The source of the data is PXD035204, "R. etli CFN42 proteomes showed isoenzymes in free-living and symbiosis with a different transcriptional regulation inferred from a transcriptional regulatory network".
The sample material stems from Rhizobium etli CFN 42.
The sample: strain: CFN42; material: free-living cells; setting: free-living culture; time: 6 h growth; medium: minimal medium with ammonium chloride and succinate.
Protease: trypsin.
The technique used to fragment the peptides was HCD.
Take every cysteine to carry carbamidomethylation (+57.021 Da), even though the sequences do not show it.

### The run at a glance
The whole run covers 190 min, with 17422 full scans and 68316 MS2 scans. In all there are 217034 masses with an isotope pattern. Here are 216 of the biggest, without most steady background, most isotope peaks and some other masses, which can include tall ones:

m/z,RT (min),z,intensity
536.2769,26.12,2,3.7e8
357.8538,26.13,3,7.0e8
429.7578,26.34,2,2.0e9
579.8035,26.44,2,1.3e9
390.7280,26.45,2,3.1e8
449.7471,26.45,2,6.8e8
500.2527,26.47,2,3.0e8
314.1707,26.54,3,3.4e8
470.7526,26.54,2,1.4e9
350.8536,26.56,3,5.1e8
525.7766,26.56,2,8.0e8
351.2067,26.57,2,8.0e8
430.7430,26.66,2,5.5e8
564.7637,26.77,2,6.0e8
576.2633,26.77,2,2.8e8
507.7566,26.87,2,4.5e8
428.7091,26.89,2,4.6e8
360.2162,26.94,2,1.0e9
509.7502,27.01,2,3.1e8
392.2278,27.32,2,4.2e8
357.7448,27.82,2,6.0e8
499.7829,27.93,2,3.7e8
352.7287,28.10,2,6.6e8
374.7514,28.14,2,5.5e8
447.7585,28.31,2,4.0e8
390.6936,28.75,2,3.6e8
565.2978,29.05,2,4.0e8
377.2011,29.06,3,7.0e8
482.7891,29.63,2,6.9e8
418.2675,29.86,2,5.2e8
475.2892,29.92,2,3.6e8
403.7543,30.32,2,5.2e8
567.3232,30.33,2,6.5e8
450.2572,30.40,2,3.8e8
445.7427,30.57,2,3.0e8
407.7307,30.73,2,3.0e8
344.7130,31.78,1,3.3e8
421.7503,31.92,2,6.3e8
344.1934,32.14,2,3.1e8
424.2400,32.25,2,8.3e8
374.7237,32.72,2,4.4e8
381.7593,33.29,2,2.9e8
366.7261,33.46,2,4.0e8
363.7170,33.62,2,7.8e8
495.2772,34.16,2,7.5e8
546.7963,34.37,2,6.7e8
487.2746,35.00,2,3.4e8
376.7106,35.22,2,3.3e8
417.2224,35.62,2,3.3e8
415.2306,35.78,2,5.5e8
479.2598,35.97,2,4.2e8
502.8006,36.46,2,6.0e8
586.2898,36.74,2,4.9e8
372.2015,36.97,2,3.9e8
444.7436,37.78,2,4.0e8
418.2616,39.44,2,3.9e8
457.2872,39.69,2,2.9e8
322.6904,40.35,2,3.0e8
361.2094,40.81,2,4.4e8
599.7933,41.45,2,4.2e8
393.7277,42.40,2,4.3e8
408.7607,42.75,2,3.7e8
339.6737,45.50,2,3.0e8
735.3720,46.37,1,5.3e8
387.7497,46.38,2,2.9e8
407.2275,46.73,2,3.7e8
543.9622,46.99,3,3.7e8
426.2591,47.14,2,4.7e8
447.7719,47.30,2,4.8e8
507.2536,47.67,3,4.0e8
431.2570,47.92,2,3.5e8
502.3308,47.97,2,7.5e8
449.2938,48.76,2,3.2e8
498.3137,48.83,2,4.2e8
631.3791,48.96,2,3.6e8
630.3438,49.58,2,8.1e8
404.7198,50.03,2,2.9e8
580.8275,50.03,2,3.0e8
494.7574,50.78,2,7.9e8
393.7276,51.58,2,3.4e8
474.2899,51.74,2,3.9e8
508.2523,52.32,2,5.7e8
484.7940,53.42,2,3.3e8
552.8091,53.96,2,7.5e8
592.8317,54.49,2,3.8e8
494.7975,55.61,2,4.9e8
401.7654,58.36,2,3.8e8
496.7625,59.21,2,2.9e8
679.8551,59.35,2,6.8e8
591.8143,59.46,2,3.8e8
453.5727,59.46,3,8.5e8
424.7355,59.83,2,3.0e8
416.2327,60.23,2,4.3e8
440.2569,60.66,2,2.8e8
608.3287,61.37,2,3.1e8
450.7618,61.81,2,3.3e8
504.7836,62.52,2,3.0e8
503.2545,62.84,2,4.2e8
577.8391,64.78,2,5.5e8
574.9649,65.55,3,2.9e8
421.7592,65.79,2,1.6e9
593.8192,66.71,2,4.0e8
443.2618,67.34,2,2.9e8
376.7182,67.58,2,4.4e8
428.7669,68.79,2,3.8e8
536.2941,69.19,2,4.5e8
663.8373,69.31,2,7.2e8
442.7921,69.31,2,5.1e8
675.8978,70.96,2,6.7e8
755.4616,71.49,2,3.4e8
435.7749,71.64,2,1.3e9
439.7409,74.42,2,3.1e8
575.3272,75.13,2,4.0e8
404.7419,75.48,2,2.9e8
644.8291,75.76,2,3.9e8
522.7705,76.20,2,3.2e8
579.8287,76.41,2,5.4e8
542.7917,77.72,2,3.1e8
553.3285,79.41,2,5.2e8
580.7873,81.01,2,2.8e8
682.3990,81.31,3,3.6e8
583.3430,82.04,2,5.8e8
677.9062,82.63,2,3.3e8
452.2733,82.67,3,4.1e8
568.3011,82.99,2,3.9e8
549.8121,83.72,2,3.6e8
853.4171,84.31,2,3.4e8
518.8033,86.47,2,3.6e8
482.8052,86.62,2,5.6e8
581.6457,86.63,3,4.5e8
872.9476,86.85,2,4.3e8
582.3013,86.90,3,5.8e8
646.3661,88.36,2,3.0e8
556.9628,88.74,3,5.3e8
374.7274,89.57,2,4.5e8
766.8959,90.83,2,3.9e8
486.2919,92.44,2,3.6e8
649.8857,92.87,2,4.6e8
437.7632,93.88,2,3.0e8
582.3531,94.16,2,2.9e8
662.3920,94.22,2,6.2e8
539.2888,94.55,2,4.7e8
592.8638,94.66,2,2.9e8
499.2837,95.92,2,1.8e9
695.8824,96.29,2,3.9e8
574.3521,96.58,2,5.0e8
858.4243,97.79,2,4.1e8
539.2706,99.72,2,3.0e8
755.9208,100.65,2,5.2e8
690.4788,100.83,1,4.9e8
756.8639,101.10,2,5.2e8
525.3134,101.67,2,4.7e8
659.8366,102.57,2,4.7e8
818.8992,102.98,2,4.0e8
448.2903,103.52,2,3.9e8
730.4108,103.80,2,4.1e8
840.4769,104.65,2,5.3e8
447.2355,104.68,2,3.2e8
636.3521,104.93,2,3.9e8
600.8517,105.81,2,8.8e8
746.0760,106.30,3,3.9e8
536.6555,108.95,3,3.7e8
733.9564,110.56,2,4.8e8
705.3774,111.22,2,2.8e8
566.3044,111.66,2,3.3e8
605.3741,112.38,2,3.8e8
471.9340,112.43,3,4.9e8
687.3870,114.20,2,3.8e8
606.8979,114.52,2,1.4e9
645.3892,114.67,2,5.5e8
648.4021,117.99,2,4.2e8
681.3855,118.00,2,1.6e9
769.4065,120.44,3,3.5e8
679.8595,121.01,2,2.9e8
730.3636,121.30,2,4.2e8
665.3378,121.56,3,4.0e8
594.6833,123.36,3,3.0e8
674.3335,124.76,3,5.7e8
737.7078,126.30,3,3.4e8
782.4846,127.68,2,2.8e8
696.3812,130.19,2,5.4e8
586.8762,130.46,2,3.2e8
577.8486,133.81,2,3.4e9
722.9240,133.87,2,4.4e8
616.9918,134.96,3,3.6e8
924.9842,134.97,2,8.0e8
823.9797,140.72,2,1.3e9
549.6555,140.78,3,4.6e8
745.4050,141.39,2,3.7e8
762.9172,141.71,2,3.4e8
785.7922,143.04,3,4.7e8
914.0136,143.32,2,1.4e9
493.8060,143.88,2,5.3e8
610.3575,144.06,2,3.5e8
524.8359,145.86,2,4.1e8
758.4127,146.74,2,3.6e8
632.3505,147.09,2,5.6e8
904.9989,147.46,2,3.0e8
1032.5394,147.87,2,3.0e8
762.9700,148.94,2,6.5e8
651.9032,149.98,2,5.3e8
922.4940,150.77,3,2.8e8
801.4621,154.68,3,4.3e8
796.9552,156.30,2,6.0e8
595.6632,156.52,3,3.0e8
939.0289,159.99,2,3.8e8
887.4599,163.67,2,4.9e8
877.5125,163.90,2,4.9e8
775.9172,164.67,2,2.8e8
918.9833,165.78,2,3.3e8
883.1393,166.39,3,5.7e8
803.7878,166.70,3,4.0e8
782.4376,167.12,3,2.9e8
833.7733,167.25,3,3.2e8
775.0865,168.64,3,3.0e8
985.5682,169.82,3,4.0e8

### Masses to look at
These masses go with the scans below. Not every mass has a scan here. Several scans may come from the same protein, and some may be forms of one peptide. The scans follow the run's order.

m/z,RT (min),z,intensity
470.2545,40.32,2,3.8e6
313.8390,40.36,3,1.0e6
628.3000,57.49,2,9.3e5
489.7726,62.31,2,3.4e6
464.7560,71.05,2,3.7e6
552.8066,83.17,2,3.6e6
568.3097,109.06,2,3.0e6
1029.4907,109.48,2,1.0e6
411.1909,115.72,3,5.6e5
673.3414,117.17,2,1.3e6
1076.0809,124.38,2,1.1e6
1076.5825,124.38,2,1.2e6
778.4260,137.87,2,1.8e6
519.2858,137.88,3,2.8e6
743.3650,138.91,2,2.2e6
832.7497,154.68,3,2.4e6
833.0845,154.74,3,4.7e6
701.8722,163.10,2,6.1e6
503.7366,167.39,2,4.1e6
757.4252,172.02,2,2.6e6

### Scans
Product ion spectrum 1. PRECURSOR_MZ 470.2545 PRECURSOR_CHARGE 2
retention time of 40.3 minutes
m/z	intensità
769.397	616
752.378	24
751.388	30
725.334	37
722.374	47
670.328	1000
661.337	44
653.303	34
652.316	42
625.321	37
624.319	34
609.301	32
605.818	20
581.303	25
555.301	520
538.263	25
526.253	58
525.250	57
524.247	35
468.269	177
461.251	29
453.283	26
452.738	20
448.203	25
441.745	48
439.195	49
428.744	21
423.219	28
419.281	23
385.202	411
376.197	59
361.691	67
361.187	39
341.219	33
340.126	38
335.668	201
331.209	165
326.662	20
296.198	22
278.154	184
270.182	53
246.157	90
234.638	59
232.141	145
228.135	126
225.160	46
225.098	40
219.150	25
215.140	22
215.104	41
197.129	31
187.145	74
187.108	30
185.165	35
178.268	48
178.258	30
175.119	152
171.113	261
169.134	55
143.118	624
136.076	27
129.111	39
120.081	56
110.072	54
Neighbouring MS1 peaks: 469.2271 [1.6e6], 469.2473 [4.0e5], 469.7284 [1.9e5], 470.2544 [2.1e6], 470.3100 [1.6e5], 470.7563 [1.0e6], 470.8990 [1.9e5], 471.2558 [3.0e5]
What each peak is: immonium H 110.072; a(2) 143.118; b(2) 171.113; y(1) 175.119; int(VD-CO) 187.108; int(VD) 215.104; int(SH) 225.098; y(2) 232.141; y(4)(2+) 234.638; b(3) 270.182; y(5)(2+) 278.154; y(6)-H2O(2+) 326.662; y(3) 331.209; y(6)(2+) 335.668; int(DSH) 340.126; y(7)-H2O(2+) 376.197; int(VDSH) 439.195; y(8)(2+) 441.745; p-H2O(2+) 461.251; y(4) 468.269; y(5) 555.301; a(6) 581.303; b(6) 609.301; y(6)-H2O 652.316; y(6)-NH3 653.303; y(6) 670.328; y(7)-H2O 751.388; y(7) 769.397
Peptide: GLVDSHVGR
P(correct): 99%

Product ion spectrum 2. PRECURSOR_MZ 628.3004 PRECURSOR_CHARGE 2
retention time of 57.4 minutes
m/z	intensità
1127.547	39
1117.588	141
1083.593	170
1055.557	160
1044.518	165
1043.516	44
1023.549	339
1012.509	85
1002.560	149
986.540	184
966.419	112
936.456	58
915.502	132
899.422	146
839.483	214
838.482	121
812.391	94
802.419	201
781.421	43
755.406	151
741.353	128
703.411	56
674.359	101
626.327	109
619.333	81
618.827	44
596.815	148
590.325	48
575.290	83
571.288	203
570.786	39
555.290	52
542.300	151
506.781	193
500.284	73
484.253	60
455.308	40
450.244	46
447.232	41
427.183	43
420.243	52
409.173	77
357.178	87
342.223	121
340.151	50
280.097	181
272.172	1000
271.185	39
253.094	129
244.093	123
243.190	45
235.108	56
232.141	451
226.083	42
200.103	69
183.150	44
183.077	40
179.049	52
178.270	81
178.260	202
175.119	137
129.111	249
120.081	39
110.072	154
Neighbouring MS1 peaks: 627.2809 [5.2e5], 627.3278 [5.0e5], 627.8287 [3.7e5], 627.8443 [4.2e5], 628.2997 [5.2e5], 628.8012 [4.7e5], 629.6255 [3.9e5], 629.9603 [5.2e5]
What each peak is: y(1) 175.119; b(2)-H2O 226.083; b(2) 244.093; y(2) 272.172; b(3)-NH3 340.151; b(3) 357.178; b(4)-NH3 427.183; y(4) 484.253; y(5) 555.290; y(6) 626.327; y(7) 741.353; y(8) 812.391; y(9) 899.422; b(10)-H2O 966.419; y(10) 1012.509
Peptide: QDLSADAAPDPR
P(correct): 99%

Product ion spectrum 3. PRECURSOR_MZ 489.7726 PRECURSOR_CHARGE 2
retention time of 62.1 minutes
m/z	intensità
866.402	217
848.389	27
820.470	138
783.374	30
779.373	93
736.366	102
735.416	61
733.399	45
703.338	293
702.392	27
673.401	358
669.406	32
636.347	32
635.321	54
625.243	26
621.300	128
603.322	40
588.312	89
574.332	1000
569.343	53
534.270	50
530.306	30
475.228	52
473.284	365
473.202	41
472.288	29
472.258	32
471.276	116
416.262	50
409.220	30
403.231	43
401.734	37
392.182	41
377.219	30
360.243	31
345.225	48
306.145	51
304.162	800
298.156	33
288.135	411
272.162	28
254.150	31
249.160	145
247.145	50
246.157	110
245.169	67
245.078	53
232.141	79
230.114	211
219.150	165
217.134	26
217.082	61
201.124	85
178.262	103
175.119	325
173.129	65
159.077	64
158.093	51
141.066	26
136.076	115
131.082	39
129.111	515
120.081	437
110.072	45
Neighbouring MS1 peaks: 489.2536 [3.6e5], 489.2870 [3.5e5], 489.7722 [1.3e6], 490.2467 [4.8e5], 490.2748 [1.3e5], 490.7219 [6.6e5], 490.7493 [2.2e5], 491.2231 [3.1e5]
What each peak is: immonium F 120.081; a(2) 131.082; b(2)-H2O 141.066; y(1)-NH3 158.093; b(2) 159.077; y(1) 175.119; int(FV-CO) 219.150; int(TGA) 230.114; int(FV) 247.145; b(3)-H2O 288.135; b(3) 306.145; y(3) 345.225; y(8)-H2O(2+) 401.734; y(4) 416.262; y(5) 473.284; y(6) 574.332; y(7) 673.401; y(8) 820.470
Peptide: GTFVTGAAVR
P(correct): 99%
Likely co-fragmented peptide: LSGTPDFSR, 2+, precursor 490.25. Ions: b(2) 201.124; y(3) 409.220; y(5) 621.300; y(7) 779.373; y(8) 866.402

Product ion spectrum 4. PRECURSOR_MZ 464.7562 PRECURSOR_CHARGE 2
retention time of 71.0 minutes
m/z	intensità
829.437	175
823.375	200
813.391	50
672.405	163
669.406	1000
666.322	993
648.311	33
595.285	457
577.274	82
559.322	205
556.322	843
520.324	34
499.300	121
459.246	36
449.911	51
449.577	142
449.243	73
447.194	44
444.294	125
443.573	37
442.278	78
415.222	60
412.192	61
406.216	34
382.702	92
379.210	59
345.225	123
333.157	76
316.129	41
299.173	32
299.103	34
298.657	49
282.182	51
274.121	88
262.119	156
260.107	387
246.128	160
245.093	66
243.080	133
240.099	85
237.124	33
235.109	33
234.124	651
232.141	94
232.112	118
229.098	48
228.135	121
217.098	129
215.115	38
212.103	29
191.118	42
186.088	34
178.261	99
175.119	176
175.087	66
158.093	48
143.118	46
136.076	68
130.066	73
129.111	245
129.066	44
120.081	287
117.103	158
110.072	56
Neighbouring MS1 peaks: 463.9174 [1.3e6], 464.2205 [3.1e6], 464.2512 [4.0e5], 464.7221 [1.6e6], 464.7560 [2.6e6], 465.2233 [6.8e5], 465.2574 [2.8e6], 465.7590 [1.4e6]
What each peak is: y(1)-NH3 158.093; y(1) 175.119; int(GGP) 212.103; y(2)-NH3 215.115; int(LGG) 228.135; a(2) 232.112; y(2) 232.141; b(2) 260.107; y(3) 345.225; y(8)(2+) 415.222; y(4) 442.278; y(5) 499.300; y(6) 556.322; y(7) 669.406; y(8) 829.437
Peptide: VCLGGPIGR
P(correct): 99%

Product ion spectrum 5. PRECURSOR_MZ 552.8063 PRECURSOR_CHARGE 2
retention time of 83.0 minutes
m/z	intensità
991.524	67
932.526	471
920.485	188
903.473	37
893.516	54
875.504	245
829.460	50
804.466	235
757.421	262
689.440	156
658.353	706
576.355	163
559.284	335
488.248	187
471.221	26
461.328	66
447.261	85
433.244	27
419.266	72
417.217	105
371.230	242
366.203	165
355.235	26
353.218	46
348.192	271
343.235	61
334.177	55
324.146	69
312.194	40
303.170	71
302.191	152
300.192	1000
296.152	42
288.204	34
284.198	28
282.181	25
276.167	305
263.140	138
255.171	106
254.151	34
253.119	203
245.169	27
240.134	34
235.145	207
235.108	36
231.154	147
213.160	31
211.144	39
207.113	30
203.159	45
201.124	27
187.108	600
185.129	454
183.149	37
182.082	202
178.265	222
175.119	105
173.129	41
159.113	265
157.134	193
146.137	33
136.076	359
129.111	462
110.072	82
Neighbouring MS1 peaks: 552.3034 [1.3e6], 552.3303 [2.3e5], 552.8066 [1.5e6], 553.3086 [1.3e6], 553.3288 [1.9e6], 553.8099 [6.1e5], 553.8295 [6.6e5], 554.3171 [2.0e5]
What each peak is: immonium Y 136.076; a(2) 157.134; y(1) 175.119; b(2) 185.129; y(2) 276.167; int(AYV) 334.177; b(3) 348.192; a(4) 419.266; int(AYVV) 433.244; b(4) 447.261; y(4)-NH3 471.221; y(4) 488.248; y(5) 559.284; y(6) 658.353; y(7) 757.421; y(8) 920.485; y(9) 991.524
Peptide: LAYVVAPDTR
P(correct): 99%

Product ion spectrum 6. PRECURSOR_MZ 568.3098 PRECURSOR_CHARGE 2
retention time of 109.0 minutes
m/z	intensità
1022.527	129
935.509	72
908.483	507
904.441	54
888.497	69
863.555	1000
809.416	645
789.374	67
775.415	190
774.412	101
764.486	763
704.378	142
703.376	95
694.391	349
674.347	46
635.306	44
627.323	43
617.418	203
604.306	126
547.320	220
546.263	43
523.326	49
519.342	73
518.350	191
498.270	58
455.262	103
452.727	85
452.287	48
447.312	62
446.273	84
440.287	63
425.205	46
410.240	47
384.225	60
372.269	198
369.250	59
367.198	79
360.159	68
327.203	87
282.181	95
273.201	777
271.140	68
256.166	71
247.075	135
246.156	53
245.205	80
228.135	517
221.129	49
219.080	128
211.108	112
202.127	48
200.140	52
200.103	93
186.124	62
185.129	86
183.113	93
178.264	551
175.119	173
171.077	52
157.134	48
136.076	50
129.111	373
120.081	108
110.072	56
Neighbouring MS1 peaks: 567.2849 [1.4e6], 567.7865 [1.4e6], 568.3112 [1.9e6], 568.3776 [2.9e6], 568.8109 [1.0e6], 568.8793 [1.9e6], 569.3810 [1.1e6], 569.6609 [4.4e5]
What each peak is: immonium F 120.081; y(1) 175.119; a(2) 200.140; b(2)-NH3 211.108; b(2) 228.135; y(2) 246.156; b(3) 327.203; b(4)-NH3 425.205; y(4) 446.273; y(5) 547.320; y(6) 694.391; y(7) 809.416; y(8) 908.483; y(9) 1022.527
Peptide: LNVDFTTVAR
P(correct): 99%
Likely co-fragmented peptide: DMLAVSDNLR, 2+, precursor 567.28. Ions: b(2) 247.075; b(3) 360.159; y(5) 604.306; y(6) 703.376; y(7) 774.412

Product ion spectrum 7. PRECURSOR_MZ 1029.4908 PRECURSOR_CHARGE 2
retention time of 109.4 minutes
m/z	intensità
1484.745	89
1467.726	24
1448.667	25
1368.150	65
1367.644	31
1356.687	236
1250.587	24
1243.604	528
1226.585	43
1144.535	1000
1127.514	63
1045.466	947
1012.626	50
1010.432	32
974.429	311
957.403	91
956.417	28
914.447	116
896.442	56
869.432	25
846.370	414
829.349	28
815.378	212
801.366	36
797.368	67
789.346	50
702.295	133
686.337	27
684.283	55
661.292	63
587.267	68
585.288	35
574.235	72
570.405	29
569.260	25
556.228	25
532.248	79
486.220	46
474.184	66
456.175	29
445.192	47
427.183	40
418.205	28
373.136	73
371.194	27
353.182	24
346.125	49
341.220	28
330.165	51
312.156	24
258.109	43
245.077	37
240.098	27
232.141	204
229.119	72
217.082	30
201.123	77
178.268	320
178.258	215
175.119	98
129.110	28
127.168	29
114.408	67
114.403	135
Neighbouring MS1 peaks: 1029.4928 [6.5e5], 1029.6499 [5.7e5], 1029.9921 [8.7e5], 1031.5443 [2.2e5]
What each peak is: y(1) 175.119; a(2) 201.123; int(TD) 217.082; b(2) 229.119; int(EQ-H2O) 240.098; int(DE) 245.077; int(EQ) 258.109; b(3)-H2O 312.156; b(3) 330.165; int(QLV) 341.220; int(TDE) 346.125; int(EQL-H2O) 353.182; int(EQL) 371.194; int(DEQ) 373.136; y(3) 418.205; b(4)-H2O 427.183; b(4) 445.192; int(TDEQ) 474.184; int(DEQL) 486.220; y(4) 532.248; b(5)-H2O 556.228; b(5) 574.235; y(5) 661.292; b(6)-H2O 684.283; b(6) 702.295; y(6) 789.346; b(7)-H2O 797.368; b(7) 815.378; y(7)-NH3 829.349; y(7) 846.370; b(8)-H2O 896.442; b(8) 914.447; y(8)-H2O 956.417; y(8)-NH3 957.403; y(8) 974.429; y(9) 1045.466; y(10)-NH3 1127.514; y(10) 1144.535; y(11)-NH3 1226.585; y(11) 1243.604; y(12) 1356.687; y(13)-NH3 1467.726; y(13) 1484.745
Peptide: DLTDEQLVVAQGQENNER
P(correct): 99%

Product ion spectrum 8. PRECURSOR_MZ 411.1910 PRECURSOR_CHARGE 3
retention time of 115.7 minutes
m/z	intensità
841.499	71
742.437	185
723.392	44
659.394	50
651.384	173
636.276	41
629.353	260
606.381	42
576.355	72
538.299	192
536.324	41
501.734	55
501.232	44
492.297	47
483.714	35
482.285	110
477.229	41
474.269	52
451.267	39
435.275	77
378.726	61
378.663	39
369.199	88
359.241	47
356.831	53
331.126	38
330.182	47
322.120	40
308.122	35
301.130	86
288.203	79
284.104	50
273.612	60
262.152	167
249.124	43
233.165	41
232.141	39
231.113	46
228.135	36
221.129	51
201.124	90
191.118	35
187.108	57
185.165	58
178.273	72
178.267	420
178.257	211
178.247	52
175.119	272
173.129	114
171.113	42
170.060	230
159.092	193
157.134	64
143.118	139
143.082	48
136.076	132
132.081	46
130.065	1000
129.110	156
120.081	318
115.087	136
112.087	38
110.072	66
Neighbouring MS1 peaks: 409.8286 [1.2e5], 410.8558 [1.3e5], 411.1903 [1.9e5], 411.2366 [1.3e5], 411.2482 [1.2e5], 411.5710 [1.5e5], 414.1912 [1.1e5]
What each peak is: no assignments
Peptide: unknown

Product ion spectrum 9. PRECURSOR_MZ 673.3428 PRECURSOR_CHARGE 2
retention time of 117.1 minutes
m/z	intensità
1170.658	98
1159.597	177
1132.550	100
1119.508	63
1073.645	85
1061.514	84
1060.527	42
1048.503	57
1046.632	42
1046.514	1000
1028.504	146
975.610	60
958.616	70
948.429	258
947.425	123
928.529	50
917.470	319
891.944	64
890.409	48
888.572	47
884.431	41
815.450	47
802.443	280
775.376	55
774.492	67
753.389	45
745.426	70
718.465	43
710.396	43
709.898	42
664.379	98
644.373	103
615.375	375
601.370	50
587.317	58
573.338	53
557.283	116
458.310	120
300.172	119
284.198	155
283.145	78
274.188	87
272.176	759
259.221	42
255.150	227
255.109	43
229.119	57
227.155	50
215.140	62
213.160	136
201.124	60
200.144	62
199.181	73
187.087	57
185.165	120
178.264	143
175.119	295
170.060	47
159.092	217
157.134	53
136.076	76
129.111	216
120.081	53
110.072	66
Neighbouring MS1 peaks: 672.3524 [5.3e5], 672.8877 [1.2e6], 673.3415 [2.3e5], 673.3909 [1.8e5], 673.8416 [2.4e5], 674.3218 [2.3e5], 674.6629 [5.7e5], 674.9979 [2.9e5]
What each peak is: immonium W 159.092; y(1) 175.119; int(VL-CO) 185.165; int(VL) 213.160; a(2) 272.176; int(AVL) 284.198; b(2) 300.172; y(4) 458.310; y(5) 573.338; y(6) 644.373; y(7) 745.426; y(8) 802.443; y(9) 917.470; y(10)-H2O 1028.504; y(10) 1046.514; y(11) 1159.597
Peptide: WIEDGTADAVLR
P(correct): 99%

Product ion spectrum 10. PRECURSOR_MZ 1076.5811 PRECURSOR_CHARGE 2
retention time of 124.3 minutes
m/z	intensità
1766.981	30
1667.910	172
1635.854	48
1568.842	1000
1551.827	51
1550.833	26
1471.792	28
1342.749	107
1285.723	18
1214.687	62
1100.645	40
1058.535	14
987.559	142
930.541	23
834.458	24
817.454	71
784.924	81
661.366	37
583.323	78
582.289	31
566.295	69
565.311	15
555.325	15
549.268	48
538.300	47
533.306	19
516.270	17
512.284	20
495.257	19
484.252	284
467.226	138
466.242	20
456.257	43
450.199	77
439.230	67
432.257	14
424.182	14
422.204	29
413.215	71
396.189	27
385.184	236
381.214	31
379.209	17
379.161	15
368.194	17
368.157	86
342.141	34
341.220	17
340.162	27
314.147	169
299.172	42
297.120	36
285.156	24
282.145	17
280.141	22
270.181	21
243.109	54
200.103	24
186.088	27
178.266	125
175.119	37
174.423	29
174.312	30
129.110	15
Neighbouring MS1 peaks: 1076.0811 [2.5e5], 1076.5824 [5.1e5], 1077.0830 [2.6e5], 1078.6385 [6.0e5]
What each peak is: y(1) 175.119; b(2) 186.088; int(QA) 200.103; int(NQ) 243.109; int(AVV) 270.181; int(NIG) 285.156; b(3)-NH3 297.120; int(QAV) 299.172; b(3) 314.147; int(IGLG) 341.220; b(4)-NH3 368.157; b(4) 385.184; int(NQAV) 413.215; y(4) 432.257; a(5) 456.257; b(5)-H2O 466.242; b(5)-NH3 467.226; b(5) 484.252; y(5) 533.306; a(6) 555.325; b(6)-H2O 565.311; b(6)-NH3 566.295; int(PEGANI) 582.289; b(6) 583.323; y(6) 661.366; y(16)(2+) 784.924; y(8) 817.454; y(17)(2+) 834.458; y(9) 930.541; y(10) 987.559; y(11) 1100.645; y(12) 1214.687; y(13) 1285.723; y(14) 1342.749; y(15) 1471.792; y(16)-H2O 1550.833; y(16)-NH3 1551.827; y(16) 1568.842; y(17) 1667.910; y(18) 1766.981
Peptide: ANQAVVPEGANIGLGVQTSAVR isolated at M+1
P(correct): 98%

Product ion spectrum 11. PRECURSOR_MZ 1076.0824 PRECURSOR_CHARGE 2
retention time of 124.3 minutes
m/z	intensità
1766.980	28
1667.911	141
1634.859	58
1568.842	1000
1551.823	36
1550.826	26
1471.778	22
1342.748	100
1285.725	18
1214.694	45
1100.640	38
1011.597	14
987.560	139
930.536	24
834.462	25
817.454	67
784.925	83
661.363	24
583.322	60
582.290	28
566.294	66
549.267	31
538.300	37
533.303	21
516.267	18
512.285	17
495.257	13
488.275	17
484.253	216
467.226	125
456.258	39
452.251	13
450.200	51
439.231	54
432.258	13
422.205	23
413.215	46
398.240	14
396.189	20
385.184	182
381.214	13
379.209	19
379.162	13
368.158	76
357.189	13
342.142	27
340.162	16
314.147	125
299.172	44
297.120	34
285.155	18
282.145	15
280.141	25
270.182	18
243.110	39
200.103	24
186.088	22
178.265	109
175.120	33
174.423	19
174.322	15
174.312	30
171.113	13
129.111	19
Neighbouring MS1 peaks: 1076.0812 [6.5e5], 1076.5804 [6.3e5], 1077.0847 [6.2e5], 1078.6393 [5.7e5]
What each peak is: int(AV) 171.113; y(1) 175.120; b(2) 186.088; int(QA) 200.103; int(NQ) 243.110; int(AVV) 270.182; int(NIG) 285.155; b(3)-NH3 297.120; int(QAV) 299.172; b(3) 314.147; a(4) 357.189; b(4)-NH3 368.158; b(4) 385.184; int(QAVV) 398.240; int(NQAV) 413.215; y(4) 432.258; a(5) 456.258; b(5)-NH3 467.226; b(5) 484.253; y(5) 533.303; b(6)-NH3 566.294; int(PEGANI) 582.290; b(6) 583.322; y(6) 661.363; y(16)(2+) 784.925; y(8) 817.454; y(17)(2+) 834.462; y(9) 930.536; y(10) 987.560; y(11) 1100.640; y(12) 1214.694; y(13) 1285.725; y(14) 1342.748; y(15) 1471.778; y(16)-H2O 1550.826; y(16)-NH3 1551.823; y(16) 1568.842; y(17) 1667.911; y(18) 1766.980
Peptide: ANQAVVPEGANIGLGVQTSAVR
P(correct): 98%

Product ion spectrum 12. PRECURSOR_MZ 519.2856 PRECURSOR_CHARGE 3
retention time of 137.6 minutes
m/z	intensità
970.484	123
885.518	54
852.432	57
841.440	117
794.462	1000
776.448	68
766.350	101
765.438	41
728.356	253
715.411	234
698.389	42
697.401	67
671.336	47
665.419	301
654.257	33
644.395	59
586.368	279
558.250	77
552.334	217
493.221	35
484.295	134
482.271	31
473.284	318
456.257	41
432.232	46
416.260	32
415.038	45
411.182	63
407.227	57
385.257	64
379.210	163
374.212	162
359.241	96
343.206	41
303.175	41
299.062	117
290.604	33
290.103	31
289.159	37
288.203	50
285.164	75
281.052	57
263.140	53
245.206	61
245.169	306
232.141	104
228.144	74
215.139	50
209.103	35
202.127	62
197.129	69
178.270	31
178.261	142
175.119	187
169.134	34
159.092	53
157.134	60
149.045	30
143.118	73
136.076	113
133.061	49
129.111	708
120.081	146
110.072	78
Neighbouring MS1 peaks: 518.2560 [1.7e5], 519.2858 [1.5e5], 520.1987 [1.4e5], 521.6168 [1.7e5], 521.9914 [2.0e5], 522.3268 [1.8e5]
What each peak is: immonium H 110.072; immonium F 120.081; y(1) 175.119; y(2) 288.203; y(3) 359.241; b(4) 411.182; y(4)-NH3 456.257; y(4) 473.284; b(5) 558.250; y(5) 586.368; b(6) 671.336; y(6)-H2O 697.401; y(6)-NH3 698.389; y(6) 715.411; b(7) 728.356; b(8) 841.440; y(8) 885.518; b(9) 970.484
Peptide: MAAHFLGIELNAIR
P(correct): 99%

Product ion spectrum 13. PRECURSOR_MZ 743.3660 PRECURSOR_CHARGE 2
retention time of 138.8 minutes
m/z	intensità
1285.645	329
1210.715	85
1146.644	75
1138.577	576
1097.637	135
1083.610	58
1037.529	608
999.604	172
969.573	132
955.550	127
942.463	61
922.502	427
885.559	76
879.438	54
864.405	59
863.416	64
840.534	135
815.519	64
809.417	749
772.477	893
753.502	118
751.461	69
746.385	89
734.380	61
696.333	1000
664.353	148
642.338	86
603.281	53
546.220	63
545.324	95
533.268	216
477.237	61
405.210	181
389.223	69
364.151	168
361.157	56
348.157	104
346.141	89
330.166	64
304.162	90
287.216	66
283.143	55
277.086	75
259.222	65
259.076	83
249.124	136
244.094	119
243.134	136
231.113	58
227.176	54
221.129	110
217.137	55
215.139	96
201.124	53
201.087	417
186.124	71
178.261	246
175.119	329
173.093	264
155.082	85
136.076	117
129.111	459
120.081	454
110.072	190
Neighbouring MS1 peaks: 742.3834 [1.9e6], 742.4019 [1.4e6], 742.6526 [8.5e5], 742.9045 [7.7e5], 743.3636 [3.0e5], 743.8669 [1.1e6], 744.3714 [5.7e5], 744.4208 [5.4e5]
What each peak is: immonium F 120.081; immonium Y 136.076; a(2) 173.093; y(1) 175.119; b(2) 201.087; int(FT-CO) 221.129; int(LL) 227.176; int(FT-H2O) 231.113; int(FT) 249.124; y(2) 304.162; int(TDL) 330.166; int(FTD-H2O) 346.141; b(3) 348.157; int(FTD) 364.151; y(3) 405.210; int(FTDL) 477.237; y(4) 533.268; b(5)-H2O 546.220; y(5) 696.333; y(6) 809.417; y(7) 922.502; y(8) 1037.529; y(9) 1138.577; y(10) 1285.645
Peptide: AEFTDLLYQTER
P(correct): 99%

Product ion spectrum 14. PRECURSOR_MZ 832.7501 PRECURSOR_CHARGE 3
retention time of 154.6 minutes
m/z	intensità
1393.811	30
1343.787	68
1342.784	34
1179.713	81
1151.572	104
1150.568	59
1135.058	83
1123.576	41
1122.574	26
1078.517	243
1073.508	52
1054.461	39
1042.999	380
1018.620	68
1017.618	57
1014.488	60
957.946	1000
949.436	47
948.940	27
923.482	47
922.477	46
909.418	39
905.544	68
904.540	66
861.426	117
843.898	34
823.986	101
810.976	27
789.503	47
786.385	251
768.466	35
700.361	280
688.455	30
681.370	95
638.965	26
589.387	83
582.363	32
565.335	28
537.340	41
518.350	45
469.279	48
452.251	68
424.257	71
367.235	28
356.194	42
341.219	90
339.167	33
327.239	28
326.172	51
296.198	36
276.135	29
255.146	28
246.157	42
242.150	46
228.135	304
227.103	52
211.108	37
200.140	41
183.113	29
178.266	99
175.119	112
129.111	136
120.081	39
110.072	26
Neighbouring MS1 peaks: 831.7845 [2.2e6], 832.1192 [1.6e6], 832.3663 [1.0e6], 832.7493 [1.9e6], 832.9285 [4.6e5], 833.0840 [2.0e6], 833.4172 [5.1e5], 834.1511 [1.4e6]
What each peak is: y(1) 175.119; a(2) 200.140; b(2)-NH3 211.108; b(2) 228.135; int(LAG) 242.150; b(3) 341.219; int(NLAG) 356.194; b(5)-NH3 452.251; b(5) 469.279; b(6)-NH3 565.335; b(6) 582.363; y(13)(2+) 700.361; y(15)(2+) 786.385; y(16)(2+) 843.898; y(8) 861.426; y(17)(2+) 909.418; y(18)-H2O(2+) 948.940; y(18)-NH3(2+) 949.436; y(18)(2+) 957.946; y(19)(2+) 1014.488; y(20)(2+) 1042.999; y(10) 1073.508; y(21)(2+) 1078.517; y(22)(2+) 1135.058
Peptide: LNLAGLPMDGDGIRPDALAAACER
P(correct): 99%

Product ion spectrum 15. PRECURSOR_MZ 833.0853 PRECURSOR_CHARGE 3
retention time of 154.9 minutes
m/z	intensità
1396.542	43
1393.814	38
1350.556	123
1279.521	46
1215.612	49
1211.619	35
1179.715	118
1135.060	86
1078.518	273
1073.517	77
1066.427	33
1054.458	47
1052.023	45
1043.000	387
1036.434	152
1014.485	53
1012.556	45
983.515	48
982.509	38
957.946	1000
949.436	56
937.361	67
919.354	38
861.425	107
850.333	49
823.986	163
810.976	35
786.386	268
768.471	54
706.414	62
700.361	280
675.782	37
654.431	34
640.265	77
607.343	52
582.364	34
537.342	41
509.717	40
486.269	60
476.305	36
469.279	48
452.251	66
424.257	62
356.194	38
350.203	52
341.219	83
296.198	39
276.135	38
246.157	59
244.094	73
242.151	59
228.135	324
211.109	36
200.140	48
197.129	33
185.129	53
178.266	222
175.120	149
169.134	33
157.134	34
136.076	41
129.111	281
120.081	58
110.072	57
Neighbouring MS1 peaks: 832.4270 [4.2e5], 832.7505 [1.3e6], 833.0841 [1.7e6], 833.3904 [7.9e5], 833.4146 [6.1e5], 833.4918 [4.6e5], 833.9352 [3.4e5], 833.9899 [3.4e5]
What each peak is: int(LA-CO) 157.134; y(1) 175.120; int(LA) 185.129; a(2) 200.140; b(2)-NH3 211.109; b(2) 228.135; int(LAG) 242.151; b(3) 341.219; int(NLAG) 356.194; b(5)-NH3 452.251; b(5) 469.279; b(6) 582.364; y(13)(2+) 700.361; y(15)(2+) 786.386; y(8) 861.425; y(18)-NH3(2+) 949.436; y(18)(2+) 957.946; b(10) 982.509; b(10) iso1 983.515; y(19)(2+) 1014.485; y(20)(2+) 1043.000; y(10) 1073.517; y(21)(2+) 1078.518; y(22)(2+) 1135.060
Peptide: LNLAGLPMDGDGIRPDALAAACER isolated at M+1
P(correct): 90%

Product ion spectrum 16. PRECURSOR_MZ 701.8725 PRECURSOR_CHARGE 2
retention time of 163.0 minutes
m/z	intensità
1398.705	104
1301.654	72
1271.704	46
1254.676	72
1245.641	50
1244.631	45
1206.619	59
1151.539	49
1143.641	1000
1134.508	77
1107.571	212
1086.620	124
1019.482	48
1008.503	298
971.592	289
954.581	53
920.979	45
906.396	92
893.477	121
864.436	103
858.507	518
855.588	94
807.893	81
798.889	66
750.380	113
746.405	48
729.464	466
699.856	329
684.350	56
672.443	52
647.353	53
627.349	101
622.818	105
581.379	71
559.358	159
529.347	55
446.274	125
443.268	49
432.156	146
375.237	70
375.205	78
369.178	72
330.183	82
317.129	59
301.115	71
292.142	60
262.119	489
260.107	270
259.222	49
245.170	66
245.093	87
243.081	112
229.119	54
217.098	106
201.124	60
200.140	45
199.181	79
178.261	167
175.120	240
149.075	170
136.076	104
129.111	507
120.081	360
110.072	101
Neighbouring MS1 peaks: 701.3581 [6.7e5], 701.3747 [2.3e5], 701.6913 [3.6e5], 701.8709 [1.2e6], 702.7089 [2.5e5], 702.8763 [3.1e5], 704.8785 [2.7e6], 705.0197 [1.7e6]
What each peak is: y(1) 175.120; int(SI) 201.124; int(DI) 229.119; b(2)-NH3 243.081; b(2) 260.107; int(QGD) 301.115; b(3) 317.129; y(3) 375.237; b(4) 432.156; y(4) 446.274; y(5) 559.358; y(12)-H2O(2+) 627.349; y(6) 672.443; y(7) 729.464; y(8) 858.507; y(9) 971.592; y(10) 1086.620; y(11) 1143.641; y(12)-NH3 1254.676; y(12) 1271.704
Peptide: MQGDIEGLLASIR
P(correct): 99%
Likely co-fragmented peptide: FNIIDTPGHVDFTIEVER, 3+, precursor 701.36. Ions: b(2) 262.119; b(3) 375.205; y(6) 746.405; y(7) 893.477; y(8) 1008.503; y(9) 1107.571; y(10) 1244.631; y(11) 1301.654; y(12) 1398.705

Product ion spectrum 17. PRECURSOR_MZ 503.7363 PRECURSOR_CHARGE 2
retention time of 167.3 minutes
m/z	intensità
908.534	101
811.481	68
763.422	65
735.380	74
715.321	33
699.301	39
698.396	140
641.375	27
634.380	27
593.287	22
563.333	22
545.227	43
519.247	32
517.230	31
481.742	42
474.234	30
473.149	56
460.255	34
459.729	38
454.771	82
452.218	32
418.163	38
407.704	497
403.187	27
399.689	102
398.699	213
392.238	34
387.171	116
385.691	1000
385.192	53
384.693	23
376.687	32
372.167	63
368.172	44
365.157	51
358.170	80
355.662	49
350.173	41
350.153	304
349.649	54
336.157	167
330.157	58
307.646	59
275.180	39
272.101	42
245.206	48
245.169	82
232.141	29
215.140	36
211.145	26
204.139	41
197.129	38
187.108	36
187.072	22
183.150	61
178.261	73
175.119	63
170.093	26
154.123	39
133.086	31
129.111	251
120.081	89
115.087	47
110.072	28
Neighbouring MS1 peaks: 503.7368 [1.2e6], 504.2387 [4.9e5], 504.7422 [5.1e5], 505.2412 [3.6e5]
What each peak is: no assignments
Peptide: unassigned

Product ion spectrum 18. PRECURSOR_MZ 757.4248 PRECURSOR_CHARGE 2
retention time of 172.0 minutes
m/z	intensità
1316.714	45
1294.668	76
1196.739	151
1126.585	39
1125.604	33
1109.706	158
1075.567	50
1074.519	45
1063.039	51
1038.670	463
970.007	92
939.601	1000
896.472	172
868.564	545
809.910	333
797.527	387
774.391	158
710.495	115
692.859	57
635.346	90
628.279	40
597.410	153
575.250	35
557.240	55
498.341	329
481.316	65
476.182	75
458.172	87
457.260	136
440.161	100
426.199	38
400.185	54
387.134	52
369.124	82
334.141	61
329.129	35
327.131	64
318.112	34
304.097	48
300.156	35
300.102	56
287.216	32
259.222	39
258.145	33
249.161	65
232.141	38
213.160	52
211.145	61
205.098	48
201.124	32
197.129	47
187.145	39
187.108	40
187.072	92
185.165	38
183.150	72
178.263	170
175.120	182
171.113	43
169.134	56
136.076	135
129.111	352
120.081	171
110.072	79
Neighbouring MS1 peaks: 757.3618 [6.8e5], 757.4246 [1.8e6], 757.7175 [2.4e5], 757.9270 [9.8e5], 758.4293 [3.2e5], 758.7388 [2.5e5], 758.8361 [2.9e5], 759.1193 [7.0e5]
What each peak is: int(VP-CO) 169.134; int(AV) 171.113; y(1) 175.120; int(PL-CO) 183.150; int(LV-CO) 185.165; b(2) 187.072; int(VP) 197.129; int(SL) 201.124; int(PL) 211.145; int(LV) 213.160; int(SAV) 258.145; b(3)-H2O 300.102; b(3) 318.112; b(4)-H2O 387.134; b(5)-H2O 458.172; b(5) 476.182; y(4)-NH3 481.316; y(4) 498.341; b(6)-H2O 557.240; b(6) 575.250; y(5) 597.410; b(7)-H2O 628.279; y(6) 710.495; y(7) 797.527; y(8) 868.564; y(9) 939.601; y(10) 1038.670; y(11) 1109.706; y(12) 1196.739
Peptide: EGMSAVAASLVPLLR
P(correct): 99%

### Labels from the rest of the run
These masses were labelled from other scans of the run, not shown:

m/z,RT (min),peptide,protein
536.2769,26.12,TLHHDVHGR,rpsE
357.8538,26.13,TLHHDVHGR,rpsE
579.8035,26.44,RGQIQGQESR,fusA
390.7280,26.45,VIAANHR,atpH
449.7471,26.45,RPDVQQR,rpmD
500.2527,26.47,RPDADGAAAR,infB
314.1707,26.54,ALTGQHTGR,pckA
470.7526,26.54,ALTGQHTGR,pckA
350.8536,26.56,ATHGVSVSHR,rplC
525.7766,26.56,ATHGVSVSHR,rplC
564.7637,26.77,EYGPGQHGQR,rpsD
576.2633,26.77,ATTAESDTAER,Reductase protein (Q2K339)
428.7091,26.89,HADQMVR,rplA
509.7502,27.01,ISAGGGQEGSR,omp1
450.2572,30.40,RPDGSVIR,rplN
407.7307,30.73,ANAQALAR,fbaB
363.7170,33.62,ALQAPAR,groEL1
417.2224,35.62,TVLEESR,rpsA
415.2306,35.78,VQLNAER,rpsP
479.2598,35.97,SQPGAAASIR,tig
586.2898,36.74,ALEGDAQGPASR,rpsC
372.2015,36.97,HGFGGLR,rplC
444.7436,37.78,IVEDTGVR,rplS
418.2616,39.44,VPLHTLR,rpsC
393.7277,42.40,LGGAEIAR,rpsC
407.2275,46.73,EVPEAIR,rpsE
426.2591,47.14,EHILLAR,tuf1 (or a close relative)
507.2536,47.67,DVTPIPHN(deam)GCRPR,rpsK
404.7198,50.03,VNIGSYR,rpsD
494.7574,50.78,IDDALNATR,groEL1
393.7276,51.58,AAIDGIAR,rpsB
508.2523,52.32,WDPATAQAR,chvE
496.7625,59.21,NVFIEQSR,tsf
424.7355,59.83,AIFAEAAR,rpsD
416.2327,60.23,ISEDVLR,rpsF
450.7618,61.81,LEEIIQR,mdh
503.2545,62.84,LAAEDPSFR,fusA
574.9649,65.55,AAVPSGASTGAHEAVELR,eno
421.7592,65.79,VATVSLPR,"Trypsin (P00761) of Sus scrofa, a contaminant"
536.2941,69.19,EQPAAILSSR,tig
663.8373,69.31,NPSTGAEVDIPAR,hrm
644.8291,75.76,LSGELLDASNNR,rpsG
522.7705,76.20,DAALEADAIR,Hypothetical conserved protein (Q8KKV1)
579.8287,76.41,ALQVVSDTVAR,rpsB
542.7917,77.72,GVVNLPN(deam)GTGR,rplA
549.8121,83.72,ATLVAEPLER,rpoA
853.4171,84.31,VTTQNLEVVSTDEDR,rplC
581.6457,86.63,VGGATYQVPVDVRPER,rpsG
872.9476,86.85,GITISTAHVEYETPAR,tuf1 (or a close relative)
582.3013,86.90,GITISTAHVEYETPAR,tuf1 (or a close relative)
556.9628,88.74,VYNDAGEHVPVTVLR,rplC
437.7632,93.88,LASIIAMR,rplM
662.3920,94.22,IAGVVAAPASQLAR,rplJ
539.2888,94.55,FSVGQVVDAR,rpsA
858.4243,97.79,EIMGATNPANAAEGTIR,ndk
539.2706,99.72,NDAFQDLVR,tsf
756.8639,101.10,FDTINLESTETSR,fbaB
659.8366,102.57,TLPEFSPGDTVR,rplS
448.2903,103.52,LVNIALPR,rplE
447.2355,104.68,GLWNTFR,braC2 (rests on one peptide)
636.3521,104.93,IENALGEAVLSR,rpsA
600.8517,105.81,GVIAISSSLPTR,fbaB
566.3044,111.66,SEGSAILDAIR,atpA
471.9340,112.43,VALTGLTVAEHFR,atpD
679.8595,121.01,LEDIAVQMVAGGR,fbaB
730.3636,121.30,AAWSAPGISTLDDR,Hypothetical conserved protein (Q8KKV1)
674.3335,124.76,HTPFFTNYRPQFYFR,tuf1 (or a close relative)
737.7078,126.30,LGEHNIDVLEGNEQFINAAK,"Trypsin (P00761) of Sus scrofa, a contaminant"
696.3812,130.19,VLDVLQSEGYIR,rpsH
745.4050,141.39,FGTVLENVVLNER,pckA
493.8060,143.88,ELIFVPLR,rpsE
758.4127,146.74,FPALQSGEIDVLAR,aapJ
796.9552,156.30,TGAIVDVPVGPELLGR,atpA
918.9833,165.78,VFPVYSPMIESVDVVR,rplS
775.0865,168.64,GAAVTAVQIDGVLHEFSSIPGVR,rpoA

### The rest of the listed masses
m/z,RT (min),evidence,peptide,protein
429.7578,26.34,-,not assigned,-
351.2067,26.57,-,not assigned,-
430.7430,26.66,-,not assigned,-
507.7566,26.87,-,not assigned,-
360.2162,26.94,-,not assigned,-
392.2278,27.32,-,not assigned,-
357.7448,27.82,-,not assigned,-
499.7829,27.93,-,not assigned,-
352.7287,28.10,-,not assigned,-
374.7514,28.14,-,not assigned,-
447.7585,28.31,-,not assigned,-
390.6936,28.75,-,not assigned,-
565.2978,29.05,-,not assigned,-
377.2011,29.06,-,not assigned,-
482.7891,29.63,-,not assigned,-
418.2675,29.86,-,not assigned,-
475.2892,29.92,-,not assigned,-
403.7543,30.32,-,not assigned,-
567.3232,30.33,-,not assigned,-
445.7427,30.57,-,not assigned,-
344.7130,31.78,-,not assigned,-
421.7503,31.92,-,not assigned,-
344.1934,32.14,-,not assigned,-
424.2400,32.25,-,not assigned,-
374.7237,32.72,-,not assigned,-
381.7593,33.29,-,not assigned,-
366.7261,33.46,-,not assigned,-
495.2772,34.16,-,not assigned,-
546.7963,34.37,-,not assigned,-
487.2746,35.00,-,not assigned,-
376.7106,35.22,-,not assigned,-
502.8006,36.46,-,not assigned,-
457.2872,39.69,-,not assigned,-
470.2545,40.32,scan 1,GLVDSHVGR,"Probable transcriptional regulator protein, GntR family (Q2KAQ6)"
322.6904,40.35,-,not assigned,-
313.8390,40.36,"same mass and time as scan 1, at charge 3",GLVDSHVGR,"Probable transcriptional regulator protein, GntR family (Q2KAQ6)"
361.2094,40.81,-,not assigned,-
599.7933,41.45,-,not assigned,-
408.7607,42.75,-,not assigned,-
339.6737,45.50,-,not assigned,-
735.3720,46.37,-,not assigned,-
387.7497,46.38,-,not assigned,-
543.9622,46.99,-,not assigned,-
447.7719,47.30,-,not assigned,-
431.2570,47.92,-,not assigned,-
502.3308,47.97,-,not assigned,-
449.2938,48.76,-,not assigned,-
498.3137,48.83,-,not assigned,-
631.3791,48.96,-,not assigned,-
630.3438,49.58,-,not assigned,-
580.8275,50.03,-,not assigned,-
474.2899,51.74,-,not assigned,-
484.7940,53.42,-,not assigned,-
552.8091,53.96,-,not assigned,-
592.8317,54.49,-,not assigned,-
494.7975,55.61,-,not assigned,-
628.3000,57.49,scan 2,QDLSADAAPDPR,"Probable transcriptional regulator protein, GntR family (Q2KAQ6)"
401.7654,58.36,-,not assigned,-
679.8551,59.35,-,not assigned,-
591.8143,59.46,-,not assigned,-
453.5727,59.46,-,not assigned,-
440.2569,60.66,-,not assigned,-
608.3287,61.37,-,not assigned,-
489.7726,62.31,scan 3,GTFVTGAAVR,"Probable transcriptional regulator protein, GntR family (Q2KAQ6)"
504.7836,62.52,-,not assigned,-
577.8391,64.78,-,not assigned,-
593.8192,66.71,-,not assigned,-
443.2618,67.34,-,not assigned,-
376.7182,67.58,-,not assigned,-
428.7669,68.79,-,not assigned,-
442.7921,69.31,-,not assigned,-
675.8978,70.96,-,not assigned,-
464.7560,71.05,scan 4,VCLGGPIGR,"Probable transcriptional regulator protein, GntR family (Q2KAQ6)"
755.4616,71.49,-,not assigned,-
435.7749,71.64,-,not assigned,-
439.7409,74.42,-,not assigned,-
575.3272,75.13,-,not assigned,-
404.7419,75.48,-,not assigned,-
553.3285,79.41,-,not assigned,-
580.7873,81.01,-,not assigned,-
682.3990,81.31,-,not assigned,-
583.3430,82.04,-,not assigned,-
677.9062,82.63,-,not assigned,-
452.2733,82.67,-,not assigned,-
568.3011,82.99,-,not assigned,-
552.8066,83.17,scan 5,LAYVVAPDTR,"Probable transcriptional regulator protein, GntR family (Q2KAQ6)"
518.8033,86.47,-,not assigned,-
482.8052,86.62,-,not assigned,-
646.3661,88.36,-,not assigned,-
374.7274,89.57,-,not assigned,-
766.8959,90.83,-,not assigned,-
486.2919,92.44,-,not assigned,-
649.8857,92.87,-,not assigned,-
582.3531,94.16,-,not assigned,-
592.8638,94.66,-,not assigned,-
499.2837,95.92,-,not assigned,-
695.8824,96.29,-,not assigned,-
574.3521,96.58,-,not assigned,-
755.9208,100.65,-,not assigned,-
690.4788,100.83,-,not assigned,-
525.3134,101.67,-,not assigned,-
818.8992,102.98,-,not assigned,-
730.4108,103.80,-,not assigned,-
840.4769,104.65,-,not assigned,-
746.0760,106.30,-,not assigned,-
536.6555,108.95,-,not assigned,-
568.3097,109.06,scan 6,LNVDFTTVAR,"Probable transcriptional regulator protein, GntR family (Q2KAQ6)"
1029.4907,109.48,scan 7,DLTDEQLVVAQGQENNER,Plasmid partitioning protein RepBd (O33978)
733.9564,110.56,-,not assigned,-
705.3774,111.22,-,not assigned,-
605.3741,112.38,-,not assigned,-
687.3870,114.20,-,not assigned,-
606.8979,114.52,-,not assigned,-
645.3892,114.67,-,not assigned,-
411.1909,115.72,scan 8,not assigned,-
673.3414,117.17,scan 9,WIEDGTADAVLR,"Probable transcriptional regulator protein, GntR family (Q2KAQ6)"
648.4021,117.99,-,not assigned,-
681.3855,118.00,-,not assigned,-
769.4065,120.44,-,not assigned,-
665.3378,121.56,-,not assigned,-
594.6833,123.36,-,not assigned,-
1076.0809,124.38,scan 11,ANQAVVPEGANIGLGVQTSAVR,flgG
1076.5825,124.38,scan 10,ANQAVVPEGANIGLGVQTSAVR isolated at M+1,flgG
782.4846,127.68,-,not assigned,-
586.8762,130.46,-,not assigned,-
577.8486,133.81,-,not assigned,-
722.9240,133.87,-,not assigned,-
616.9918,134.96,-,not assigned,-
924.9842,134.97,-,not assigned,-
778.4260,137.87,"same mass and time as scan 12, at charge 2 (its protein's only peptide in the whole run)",MAAHFLGIELNAIR,gstch7 (rests on one peptide)
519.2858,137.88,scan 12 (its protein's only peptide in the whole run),MAAHFLGIELNAIR,gstch7 (rests on one peptide)
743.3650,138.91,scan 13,AEFTDLLYQTER,flgG
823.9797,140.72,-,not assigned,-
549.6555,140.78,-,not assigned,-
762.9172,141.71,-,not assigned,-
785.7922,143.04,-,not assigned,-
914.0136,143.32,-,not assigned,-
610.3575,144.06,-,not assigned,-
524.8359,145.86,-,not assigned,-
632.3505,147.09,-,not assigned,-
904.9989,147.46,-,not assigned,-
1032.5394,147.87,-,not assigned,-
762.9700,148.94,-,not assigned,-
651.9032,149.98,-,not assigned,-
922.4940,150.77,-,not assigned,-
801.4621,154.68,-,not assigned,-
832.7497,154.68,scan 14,LNLAGLPMDGDGIRPDALAAACER,"Probable transcriptional regulator protein, GntR family (Q2KAQ6)"
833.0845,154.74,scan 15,LNLAGLPMDGDGIRPDALAAACER isolated at M+1,"Probable transcriptional regulator protein, GntR family (Q2KAQ6)"
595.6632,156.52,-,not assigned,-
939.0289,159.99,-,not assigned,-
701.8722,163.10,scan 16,MQGDIEGLLASIR,Plasmid partitioning protein RepBd (O33978)
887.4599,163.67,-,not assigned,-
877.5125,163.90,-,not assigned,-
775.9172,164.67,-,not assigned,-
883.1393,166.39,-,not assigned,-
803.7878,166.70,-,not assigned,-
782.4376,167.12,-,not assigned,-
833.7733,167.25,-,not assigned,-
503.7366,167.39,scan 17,not assigned,-
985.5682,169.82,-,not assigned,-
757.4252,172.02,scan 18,EGMSAVAASLVPLLR,"Probable transcriptional regulator protein, GntR family (Q2KAQ6)"

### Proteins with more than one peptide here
- Scans 1, 2, 3, 4, 5, 6, 9, 14, 15 and 18: 9 peptides of Probable transcriptional regulator protein, GntR family (RHE_CH01275, Q2KAQ6). These scans cover residues 32-41, 50-68, 71-82, 108-122, 195-218, 298-307, 334-345 and 418-426 of its 451 residues.
- Scans 7 and 16: 2 peptides of Plasmid partitioning protein RepBd (RHE_PD00353, O33978). These scans cover residues 65-77 and 122-139 of its 312 residues.
- Scans 10, 11 and 13: 2 peptides of Flagellar basal-body rod protein FlgG (flgG, Q2KCF9). These scans cover residues 38-49 and 57-78 of its 262 residues.